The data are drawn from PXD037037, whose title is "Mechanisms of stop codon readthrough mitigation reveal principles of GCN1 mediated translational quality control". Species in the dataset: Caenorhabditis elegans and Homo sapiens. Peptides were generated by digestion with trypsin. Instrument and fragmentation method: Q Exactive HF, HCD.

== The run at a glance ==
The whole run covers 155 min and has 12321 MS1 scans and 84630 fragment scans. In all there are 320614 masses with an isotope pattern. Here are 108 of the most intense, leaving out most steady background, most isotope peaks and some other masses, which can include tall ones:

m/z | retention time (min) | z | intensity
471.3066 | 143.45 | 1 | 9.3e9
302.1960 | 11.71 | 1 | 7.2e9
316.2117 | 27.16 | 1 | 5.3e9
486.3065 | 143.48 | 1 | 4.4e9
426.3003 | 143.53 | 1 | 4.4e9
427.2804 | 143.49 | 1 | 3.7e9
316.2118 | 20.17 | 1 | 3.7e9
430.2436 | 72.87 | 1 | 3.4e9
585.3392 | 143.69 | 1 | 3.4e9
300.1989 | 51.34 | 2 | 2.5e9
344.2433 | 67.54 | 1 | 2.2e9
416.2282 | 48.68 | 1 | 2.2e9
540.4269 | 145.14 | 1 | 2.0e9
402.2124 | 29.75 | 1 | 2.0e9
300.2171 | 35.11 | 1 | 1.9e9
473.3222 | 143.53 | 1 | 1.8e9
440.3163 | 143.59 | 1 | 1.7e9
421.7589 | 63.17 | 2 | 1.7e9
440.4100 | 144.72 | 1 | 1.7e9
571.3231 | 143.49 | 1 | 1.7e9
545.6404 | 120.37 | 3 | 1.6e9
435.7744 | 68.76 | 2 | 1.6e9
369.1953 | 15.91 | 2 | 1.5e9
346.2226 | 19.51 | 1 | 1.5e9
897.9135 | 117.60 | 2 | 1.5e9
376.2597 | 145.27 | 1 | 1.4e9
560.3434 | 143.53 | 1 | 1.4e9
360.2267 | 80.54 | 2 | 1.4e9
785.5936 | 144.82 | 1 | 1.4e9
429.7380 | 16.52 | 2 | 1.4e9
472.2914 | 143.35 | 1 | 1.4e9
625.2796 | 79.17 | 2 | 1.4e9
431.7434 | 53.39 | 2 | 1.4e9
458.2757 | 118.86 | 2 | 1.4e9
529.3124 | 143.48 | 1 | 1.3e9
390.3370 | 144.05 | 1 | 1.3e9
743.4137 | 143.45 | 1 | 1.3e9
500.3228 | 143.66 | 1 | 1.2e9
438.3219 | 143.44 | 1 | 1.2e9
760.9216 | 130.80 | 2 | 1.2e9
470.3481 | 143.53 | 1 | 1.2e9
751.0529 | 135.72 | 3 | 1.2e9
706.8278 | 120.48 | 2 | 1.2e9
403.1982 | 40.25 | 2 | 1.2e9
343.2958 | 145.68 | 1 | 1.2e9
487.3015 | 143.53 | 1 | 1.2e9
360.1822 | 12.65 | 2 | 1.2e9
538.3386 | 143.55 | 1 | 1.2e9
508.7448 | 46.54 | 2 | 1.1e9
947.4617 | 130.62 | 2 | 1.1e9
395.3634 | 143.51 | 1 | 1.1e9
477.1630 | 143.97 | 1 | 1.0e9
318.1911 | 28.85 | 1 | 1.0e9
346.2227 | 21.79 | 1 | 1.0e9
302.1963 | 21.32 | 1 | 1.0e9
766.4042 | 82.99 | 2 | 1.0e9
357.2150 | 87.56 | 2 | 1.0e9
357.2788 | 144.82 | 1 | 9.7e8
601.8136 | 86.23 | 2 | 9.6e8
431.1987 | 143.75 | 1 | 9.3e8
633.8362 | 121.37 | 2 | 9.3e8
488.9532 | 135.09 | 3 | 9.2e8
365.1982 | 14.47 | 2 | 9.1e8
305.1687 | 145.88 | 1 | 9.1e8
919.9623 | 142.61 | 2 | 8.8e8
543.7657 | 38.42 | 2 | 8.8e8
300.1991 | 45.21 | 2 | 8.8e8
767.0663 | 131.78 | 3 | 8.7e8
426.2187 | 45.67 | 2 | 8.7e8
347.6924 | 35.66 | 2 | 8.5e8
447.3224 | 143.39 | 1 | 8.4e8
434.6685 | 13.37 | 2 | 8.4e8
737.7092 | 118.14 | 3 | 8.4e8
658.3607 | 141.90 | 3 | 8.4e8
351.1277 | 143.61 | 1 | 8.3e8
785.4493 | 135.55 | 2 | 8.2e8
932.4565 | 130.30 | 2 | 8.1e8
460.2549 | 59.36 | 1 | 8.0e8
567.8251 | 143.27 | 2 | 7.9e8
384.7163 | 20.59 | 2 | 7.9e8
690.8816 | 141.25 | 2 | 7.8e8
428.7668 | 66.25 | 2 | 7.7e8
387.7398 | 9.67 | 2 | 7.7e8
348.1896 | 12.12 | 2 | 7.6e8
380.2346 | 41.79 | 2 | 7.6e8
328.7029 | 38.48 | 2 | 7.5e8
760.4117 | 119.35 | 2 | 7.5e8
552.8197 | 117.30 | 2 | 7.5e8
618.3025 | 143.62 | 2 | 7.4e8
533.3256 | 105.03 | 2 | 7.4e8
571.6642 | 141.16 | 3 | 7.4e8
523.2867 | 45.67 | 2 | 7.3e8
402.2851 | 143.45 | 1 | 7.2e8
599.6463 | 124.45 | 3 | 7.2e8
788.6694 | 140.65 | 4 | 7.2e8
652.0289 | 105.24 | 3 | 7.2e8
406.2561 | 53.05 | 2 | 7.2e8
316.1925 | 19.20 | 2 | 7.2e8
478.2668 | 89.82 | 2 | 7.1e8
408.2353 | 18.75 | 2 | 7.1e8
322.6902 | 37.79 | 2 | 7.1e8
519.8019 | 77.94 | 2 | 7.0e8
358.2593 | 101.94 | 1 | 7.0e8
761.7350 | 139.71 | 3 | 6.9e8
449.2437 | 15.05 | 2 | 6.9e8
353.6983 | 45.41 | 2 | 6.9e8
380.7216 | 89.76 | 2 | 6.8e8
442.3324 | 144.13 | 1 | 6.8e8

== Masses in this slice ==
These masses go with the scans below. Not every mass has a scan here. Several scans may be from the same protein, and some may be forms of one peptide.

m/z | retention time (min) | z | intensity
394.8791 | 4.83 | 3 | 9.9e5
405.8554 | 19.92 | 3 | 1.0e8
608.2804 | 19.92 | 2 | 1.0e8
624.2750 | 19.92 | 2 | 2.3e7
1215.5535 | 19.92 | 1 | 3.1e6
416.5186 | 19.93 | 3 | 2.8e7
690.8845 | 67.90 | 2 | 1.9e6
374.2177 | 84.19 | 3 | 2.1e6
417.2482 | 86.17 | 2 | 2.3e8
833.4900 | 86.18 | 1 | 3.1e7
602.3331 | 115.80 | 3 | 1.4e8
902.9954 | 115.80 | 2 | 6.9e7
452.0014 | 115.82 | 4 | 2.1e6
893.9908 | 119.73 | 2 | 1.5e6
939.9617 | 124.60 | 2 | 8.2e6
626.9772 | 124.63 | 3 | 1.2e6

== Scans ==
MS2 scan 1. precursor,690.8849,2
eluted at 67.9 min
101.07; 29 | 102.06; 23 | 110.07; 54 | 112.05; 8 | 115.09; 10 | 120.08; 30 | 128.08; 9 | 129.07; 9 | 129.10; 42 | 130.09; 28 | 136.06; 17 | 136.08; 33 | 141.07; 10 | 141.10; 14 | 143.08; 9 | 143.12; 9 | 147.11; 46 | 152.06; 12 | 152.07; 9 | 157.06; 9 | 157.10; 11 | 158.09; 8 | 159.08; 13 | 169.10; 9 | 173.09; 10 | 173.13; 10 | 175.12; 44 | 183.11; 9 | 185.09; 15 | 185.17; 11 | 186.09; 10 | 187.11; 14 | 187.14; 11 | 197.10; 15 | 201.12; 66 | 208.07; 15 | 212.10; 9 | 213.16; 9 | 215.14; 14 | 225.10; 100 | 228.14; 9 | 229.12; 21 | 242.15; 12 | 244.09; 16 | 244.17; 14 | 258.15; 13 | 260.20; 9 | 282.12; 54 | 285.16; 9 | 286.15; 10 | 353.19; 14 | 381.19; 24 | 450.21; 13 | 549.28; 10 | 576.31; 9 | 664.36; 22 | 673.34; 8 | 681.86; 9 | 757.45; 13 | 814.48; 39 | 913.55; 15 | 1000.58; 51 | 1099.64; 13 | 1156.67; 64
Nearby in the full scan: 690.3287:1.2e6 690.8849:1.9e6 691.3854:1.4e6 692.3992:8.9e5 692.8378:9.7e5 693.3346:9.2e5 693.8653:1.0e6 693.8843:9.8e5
What each peak is: 175.12 is y1; 757.45 is y7; 814.48 is y8; 913.55 is y9; 1000.58 is y10; 1099.64 is y11; 1156.67 is y12; 225.10 is b2; 282.12 is b3; 381.19 is b4; 158.09 is y1-NH3; 450.21 is b5-H2O; 549.28 is b6-H2O; 197.10 is a2; 353.19 is a4; 129.10 is internal GV-CO; 157.10 is internal GV; 169.10 is internal VS-H2O; 173.09 is internal AT; 185.17 is internal IV-CO; 187.11 is internal VS; 213.16 is internal IV; 110.07 is imm(H)
Shortlist:
- SHGVSVGPIVATTR (prob. 99%)
From: Emerin homolog 1 (emr-1, O01971)

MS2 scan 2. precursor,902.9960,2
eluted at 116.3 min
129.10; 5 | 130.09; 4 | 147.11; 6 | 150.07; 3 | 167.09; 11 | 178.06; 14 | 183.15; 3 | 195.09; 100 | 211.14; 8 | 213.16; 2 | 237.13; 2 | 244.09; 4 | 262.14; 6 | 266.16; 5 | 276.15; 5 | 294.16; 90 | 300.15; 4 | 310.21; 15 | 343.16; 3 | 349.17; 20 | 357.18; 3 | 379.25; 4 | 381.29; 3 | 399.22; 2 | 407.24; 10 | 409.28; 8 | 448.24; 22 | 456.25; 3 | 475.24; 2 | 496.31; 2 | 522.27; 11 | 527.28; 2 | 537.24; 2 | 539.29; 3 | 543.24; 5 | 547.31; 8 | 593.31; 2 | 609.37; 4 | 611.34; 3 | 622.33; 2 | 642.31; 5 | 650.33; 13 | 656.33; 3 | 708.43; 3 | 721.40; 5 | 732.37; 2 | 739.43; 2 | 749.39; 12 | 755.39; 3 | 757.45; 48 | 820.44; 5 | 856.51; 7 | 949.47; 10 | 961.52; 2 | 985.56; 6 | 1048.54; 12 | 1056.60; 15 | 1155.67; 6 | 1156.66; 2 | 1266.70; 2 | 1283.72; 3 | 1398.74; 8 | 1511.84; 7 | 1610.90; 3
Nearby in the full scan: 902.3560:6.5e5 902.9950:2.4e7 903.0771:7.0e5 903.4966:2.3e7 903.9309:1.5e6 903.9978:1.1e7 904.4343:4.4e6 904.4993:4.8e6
What each peak is: 147.11 is y1; 262.14 is y2; 349.17 is y3; 448.24 is y4; 547.31 is y5; 757.45 is y7; 856.51 is y8; 985.56 is y9; 1056.60 is y10; 1155.67 is y11; 1283.72 is y12; 1398.74 is y13; 1511.84 is y14; 1610.90 is y15; 195.09 is b2; 294.16 is b3; 407.24 is b4; 522.27 is b5; 650.33 is b6; 749.39 is b7; 820.44 is b8; 949.47 is b9; 475.24 is b9^2+; 1048.54 is b10; 129.10 is y1-H2O; 130.09 is y1-NH3; 739.43 is y7-H2O; 1266.70 is y12-NH3; 276.15 is b3-H2O; 732.37 is b7-NH3; 167.09 is a2; 266.16 is a3; 379.25 is a4; 622.33 is a6; 721.40 is a7; 183.15 is internal PL-CO; 211.14 is internal PL; 213.16 is internal VI; 237.13 is internal HV; 244.09 is internal DQ; 300.15 is internal VAE; 310.21 is internal VPL; 343.16 is internal DQV; 357.18 is internal IDQ; 399.22 is internal VAEV; 409.28 is internal VPLV; 456.25 is internal VIDQ; 496.31 is internal PLVVS; 611.34 is internal PLVVSD
Shortlist:
- GHVIDQVAEVPLVVSDK (prob. 99%)
From: Large ribosomal subunit protein uL4 (rpl-4, O02056)

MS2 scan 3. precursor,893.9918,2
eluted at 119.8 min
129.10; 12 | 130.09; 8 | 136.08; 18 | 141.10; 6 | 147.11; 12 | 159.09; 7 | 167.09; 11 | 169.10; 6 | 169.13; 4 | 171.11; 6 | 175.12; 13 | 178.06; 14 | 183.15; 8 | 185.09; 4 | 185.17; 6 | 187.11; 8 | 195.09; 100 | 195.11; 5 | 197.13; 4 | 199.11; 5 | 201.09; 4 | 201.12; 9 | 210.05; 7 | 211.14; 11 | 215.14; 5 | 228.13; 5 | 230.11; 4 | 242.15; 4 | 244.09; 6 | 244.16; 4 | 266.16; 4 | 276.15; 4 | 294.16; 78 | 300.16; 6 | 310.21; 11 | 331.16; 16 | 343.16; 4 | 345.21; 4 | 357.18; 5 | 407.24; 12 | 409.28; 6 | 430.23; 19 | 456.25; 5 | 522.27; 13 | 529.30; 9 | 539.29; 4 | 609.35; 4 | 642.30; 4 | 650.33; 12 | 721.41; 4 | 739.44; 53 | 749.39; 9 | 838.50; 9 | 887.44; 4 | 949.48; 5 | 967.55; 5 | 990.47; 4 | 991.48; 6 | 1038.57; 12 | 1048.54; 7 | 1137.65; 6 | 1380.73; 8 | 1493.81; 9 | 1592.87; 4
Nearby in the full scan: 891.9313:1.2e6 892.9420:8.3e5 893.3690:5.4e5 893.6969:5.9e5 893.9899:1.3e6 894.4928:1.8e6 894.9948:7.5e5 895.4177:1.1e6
Relative to scan 2, the neutral mass is about 18.01 Da lighter. Shared peaks include that scan's b3, b4, b5, b6, b7, b9, b10 and y1. Moved by the same mass: scan 2's y3 to 331.16, y4 to 430.23, y5 to 529.30, y7 to 739.44, y8 to 838.50.
What each peak is: 147.11 is y1; 331.16 is y3; 430.23 is y4; 529.30 is y5; 739.44 is y7; 838.50 is y8; 967.55 is y9; 1038.57 is y10; 1137.65 is y11; 1380.73 is y13; 1493.81 is y14; 1592.87 is y15; 195.09 is b2; 294.16 is b3; 407.24 is b4; 522.27 is b5; 650.33 is b6; 749.39 is b7; 949.48 is b9; 1048.54 is b10; 129.10 is y1-H2O; 130.09 is y1-NH3; 276.15 is b3-H2O; 167.09 is a2; 266.16 is a3; 169.10 is internal VS-H2O; 169.13 is internal VP-CO; 171.11 is internal VA; 183.15 is internal PL-CO; 187.11 is internal VS; 197.13 is internal VP; 201.09 is internal AE; 211.14 is internal PL; 228.13 is internal QV; 244.09 is internal DQ; 300.16 is internal VAE; 310.21 is internal VPL; 343.16 is internal DQV; 357.18 is internal IDQ; 409.28 is internal VPLV; 456.25 is internal VIDQ
Shortlist:
- GHVIDQVAEVPLVVSD(-h2o)K (prob. 80%)
- GHVIDQVAEVPLVVS(-h2o)DK (prob. 5%)
The site of the modification is ambiguous.
From: Large ribosomal subunit protein uL4 (rpl-4, O02056)

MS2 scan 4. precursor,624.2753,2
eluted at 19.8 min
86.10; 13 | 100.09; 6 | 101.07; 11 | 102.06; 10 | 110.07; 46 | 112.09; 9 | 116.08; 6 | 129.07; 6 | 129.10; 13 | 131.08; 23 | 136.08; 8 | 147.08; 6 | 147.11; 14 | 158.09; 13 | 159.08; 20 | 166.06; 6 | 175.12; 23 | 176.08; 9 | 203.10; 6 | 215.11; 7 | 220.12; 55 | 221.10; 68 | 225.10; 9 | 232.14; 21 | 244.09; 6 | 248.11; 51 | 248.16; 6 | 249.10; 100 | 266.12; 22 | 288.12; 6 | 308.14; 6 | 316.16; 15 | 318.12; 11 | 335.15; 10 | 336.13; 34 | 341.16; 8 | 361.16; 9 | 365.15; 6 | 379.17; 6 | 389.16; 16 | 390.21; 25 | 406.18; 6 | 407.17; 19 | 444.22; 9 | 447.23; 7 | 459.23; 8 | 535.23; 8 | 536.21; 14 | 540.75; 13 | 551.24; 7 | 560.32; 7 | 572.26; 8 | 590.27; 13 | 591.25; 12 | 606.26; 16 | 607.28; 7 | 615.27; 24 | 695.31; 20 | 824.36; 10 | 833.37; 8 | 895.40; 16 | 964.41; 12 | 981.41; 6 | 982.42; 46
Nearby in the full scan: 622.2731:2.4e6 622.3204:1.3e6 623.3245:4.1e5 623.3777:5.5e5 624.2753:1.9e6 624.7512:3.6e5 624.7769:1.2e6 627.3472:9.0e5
What each peak is: 175.12 is y1; 232.14 is y2; 390.21 is y4; 695.31 is y6; 824.36 is y7; 895.40 is y8; 982.42 is y9; 266.12 is b2; 158.09 is y1-NH3; 215.11 is y2-NH3; 316.16 is y3-NH3; 590.27 is y5-H2O; 591.25 is y5-NH3; 964.41 is y9-H2O; 551.24 is y10-H2O^2+; 248.11 is b2-H2O; 249.10 is b2-NH3; 335.15 is b3-H2O; 336.13 is b3-NH3; 406.18 is b4-H2O; 407.17 is b4-NH3; 535.23 is b5-H2O; 536.21 is b5-NH3; 101.07 is a1; 615.27 is p-H2O^2+; 131.08 is internal SA-CO; 159.08 is internal SA; 225.10 is internal HS; 288.12 is internal SAE; 102.06 is imm(E); 110.07 is imm(H); 112.09 is imm(R-NH3)
Shortlist:
- QHSAESW(diox)GTGR (prob. 90%)
From: Large ribosomal subunit protein uL4 (rpl-4, O02056)

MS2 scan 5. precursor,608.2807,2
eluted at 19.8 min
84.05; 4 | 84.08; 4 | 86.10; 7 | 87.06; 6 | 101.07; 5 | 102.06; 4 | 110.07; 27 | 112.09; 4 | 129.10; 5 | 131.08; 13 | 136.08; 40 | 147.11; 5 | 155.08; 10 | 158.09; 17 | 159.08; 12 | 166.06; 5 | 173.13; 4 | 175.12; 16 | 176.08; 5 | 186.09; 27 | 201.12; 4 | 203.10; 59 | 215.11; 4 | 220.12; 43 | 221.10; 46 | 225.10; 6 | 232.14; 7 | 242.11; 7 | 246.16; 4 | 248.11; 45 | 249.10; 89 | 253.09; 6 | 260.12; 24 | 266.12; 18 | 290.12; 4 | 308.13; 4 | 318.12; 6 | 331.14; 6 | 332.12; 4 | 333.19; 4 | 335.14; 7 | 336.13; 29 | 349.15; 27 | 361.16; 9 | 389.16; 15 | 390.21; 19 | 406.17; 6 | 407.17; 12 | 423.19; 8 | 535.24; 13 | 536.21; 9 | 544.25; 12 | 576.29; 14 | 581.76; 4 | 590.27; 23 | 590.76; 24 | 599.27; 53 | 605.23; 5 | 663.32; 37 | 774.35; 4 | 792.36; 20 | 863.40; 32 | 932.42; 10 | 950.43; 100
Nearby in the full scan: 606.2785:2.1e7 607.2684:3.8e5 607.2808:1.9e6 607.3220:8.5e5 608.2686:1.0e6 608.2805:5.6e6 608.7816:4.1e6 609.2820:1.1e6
Against scan 4, the neutral mass is about 31.99 Da lighter. The peaks in common include scan 4's b2, y1, y2 and y4. Moved by the same mass: that scan's y6 to 663.32, y7 to 792.36, y8 to 863.40, y9 to 950.43.
What each peak is: 175.12 is y1; 232.14 is y2; 333.19 is y3; 390.21 is y4; 576.29 is y5; 663.32 is y6; 792.36 is y7; 863.40 is y8; 950.43 is y9; 544.25 is y10^2+; 266.12 is b2; 158.09 is y1-NH3; 215.11 is y2-NH3; 774.35 is y7-H2O; 932.42 is y9-H2O; 535.24 is y10-H2O^2+; 248.11 is b2-H2O; 249.10 is b2-NH3; 335.14 is b3-H2O; 336.13 is b3-NH3; 407.17 is b4-NH3; 536.21 is b5-NH3; 101.07 is a1; 599.27 is p-H2O^2+; 131.08 is internal SA-CO; 159.08 is internal SA; 225.10 is internal HS; 331.14 is internal SWG; 84.05 is imm(E-H2O); 102.06 is imm(E); 110.07 is imm(H); 112.09 is imm(R-NH3)
Shortlist:
- QHSAESWGTGR (prob. 99%)
From: Large ribosomal subunit protein uL4 (rpl-4, O02056)

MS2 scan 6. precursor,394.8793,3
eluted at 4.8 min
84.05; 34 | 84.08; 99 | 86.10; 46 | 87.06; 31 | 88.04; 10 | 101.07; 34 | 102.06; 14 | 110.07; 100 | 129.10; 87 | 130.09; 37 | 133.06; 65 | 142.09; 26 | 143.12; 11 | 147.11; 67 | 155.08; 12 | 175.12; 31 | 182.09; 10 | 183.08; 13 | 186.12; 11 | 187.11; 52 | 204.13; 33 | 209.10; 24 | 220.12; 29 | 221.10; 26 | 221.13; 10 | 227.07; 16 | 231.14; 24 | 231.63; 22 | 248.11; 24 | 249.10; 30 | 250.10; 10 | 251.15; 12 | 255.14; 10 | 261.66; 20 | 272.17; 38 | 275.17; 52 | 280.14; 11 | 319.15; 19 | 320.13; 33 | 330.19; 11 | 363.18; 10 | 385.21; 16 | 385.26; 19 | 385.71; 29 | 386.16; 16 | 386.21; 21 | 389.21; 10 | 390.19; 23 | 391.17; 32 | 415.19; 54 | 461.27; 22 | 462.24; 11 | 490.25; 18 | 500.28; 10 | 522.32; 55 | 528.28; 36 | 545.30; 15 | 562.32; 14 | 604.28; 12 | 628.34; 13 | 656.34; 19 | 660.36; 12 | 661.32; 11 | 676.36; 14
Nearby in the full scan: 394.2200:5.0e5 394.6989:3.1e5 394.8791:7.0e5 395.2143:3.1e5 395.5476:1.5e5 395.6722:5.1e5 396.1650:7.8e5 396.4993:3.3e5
What each peak is: 147.11 is y1; 204.13 is y2; 275.17 is y3; 461.27 is y4; 562.32 is y5; 676.36 is y6; 129.10 is y1-H2O; 130.09 is y1-NH3; 186.12 is y2-H2O; 187.11 is y2-NH3; 182.09 is b2-H2O; 183.08 is b2-NH3; 319.15 is b3-H2O; 320.13 is b3-NH3; 390.19 is b4-H2O; 391.17 is b4-NH3; 604.28 is b6-NH3; 101.07 is a1; 386.21 is internal AVNT; 84.05 is imm(Q-NH3); 84.08 is imm(K-NH3); 87.06 is imm(N); 110.07 is imm(H)
Shortlist:
- QAHAVNTK(cm)AGK (prob. 75%)
From: Large ribosomal subunit protein uL4 (rpl-4, O02056), if the peptide is right

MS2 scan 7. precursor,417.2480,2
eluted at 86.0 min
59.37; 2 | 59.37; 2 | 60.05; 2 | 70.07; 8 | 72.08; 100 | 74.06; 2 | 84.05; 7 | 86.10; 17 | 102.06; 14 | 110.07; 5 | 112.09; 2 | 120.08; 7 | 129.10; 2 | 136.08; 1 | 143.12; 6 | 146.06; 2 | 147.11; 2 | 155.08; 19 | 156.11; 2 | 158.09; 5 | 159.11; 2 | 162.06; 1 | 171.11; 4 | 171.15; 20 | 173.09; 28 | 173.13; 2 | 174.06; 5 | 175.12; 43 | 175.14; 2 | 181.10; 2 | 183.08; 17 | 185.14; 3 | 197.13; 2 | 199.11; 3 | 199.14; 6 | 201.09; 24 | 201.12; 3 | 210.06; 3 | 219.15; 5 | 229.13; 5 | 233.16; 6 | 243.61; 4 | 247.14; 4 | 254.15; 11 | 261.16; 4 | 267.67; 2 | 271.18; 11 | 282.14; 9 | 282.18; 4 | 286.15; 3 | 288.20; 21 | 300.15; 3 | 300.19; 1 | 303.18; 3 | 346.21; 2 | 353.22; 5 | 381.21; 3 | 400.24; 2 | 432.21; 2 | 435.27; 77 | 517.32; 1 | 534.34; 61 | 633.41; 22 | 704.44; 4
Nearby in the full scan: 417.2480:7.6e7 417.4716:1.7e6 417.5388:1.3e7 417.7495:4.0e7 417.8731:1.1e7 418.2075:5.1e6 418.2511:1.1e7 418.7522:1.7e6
What each peak is: 175.12 is y1; 288.20 is y2; 435.27 is y3; 534.34 is y4; 267.67 is y4^2+; 633.41 is y5; 704.44 is y6; 201.09 is b2; 300.15 is b3; 158.09 is y1-NH3; 271.18 is y2-NH3; 517.32 is y4-NH3; 183.08 is b2-H2O; 282.14 is b3-H2O; 381.21 is b4-H2O; 102.06 is a1; 173.09 is a2; 143.12 is internal AV-CO; 171.11 is internal AV; 171.15 is internal VV-CO; 199.14 is internal VV; 219.15 is internal VF-CO; 233.16 is internal FL-CO; 247.14 is internal VF; 261.16 is internal FL; 346.21 is internal VVF; 72.08 is imm(V); 84.05 is imm(E-H2O); 86.10 is imm(L/I); 112.09 is imm(R-NH3); 120.08 is imm(F)
Shortlist:
- EAVVFLR (prob. 99%)
From: Large ribosomal subunit protein uL4 (rpl-4, O02056)

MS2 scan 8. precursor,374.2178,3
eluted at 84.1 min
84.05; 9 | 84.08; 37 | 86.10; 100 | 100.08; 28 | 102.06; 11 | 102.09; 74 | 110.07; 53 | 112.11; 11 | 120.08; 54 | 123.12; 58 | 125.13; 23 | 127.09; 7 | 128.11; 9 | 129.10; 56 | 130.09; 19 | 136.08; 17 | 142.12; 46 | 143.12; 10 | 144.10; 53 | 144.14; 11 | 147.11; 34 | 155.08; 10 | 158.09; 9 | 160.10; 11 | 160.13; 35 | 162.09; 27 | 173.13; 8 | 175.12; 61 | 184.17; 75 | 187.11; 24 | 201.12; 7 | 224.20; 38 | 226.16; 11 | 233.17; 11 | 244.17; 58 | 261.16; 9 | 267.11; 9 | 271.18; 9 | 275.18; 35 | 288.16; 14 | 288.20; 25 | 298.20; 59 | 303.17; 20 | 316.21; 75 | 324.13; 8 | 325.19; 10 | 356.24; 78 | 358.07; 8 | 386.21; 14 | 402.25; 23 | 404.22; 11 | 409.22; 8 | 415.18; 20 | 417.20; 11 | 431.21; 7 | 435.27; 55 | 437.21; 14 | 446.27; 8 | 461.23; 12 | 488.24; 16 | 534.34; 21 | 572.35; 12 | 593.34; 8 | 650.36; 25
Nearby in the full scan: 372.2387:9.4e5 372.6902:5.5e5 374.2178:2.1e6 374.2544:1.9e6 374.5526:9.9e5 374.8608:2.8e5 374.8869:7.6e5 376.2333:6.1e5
Compared with scan 7, the neutral mass is about 287.15 Da heavier. Shared peaks include that scan's y1, y2, y3 and y4. Moved by the same mass: that scan's b2 to 488.24 (b4 here).
What each peak is: 175.12 is y1; 288.20 is y2; 435.27 is y3; 534.34 is y4; 288.16 is b2; 417.20 is b3; 488.24 is b4; 158.09 is y1-NH3; 271.18 is y2-NH3; 84.05 is imm(E-H2O); 86.10 is imm(L/I); 102.06 is imm(E); 120.08 is imm(F)
Shortlist:
- TK(cm)EAVVFLR (prob. 75%)
From: Large ribosomal subunit protein uL4 (rpl-4, O02056), if the peptide is right

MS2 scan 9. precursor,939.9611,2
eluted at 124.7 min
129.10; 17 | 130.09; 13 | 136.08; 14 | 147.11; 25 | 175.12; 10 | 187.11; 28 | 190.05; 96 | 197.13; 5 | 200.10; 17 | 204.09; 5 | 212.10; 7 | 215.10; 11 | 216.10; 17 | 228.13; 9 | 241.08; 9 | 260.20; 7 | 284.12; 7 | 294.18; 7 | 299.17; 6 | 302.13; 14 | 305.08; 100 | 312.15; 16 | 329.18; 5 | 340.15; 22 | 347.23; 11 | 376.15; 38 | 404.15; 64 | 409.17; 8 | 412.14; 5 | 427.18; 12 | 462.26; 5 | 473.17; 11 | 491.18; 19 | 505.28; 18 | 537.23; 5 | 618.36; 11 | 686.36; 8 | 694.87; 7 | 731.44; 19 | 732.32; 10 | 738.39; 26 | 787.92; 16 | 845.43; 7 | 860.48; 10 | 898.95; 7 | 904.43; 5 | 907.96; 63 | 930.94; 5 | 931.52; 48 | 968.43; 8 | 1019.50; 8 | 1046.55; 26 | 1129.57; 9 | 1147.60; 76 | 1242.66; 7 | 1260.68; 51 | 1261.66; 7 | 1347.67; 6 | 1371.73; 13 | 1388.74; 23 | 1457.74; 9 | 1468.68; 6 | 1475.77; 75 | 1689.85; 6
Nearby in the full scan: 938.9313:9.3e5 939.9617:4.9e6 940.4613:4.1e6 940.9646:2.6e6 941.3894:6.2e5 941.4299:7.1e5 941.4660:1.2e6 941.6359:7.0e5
What each peak is: 147.11 is y1; 260.20 is y2; 347.23 is y3; 462.26 is y4; 618.36 is y5; 731.44 is y6; 860.48 is y7; 931.52 is y8; 1046.55 is y9; 1147.60 is y10; 1260.68 is y11; 1388.74 is y12; 694.87 is y12^2+; 1475.77 is y13; 738.39 is y13^2+; 787.92 is y14^2+; 1689.85 is y15; 845.43 is y15^2+; 190.05 is b1; 305.08 is b2; 404.15 is b3; 491.18 is b4; 732.32 is b6; 129.10 is y1-H2O; 130.09 is y1-NH3; 1242.66 is y11-H2O; 686.36 is y12-NH3^2+; 241.08 is b2-CH4SO; 340.15 is b3-CH4SO; 427.18 is b4-CH4SO; 473.17 is b4-H2O; 376.15 is a3; 907.96 is p-CH4SO^2+; 930.94 is p-H2O^2+; 187.11 is internal VS; 215.10 is internal DV; 216.10 is internal SQ; 284.12 is internal DVS-H2O; 302.13 is internal DVS; 329.18 is internal SQL
Shortlist:
- (ac)-M(ox)DVSQLTDAELRDSLK (prob. 99%)
From: Emerin homolog 1 (emr-1, O01971)

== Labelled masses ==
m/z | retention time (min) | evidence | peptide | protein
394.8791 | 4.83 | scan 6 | QAHAVNTK(cm)AGK (uncertain) | rpl-4, if the peptide is right
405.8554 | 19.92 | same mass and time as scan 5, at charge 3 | QHSAESWGTGR | rpl-4
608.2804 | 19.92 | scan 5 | QHSAESWGTGR | rpl-4
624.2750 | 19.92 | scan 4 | QHSAESW(diox)GTGR | rpl-4
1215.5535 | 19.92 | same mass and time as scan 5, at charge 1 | QHSAESWGTGR | rpl-4
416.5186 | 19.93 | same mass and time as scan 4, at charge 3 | QHSAESW(diox)GTGR | rpl-4
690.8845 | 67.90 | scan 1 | SHGVSVGPIVATTR | emr-1
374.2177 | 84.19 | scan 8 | TK(cm)EAVVFLR (uncertain) | rpl-4, if the peptide is right
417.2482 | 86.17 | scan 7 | EAVVFLR | rpl-4
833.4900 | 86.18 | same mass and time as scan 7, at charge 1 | EAVVFLR | rpl-4
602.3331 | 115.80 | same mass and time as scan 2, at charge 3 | GHVIDQVAEVPLVVSDK | rpl-4
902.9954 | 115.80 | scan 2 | GHVIDQVAEVPLVVSDK | rpl-4
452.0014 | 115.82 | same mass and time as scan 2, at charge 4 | GHVIDQVAEVPLVVSDK | rpl-4
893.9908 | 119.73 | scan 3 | GHVIDQVAEVPLVVSD(-h2o)K (site uncertain) | rpl-4
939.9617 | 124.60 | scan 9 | (ac)-M(ox)DVSQLTDAELRDSLK | emr-1
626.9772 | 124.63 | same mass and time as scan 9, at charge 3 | (ac)-M(ox)DVSQLTDAELRDSLK | emr-1

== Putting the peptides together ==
- Scans 1 and 9: 2 peptides of Emerin homolog 1 (emr-1, O01971). These scans cover residues 1-30 of its 166 residues.
- Scans 2, 3, 4, 5 and 7: 3 peptides of Large ribosomal subunit protein uL4 (rpl-4, O02056). These scans cover residues 60-70, 140-156 and 165-171 of its 345 residues. Scans 6 and 8 may belong here too.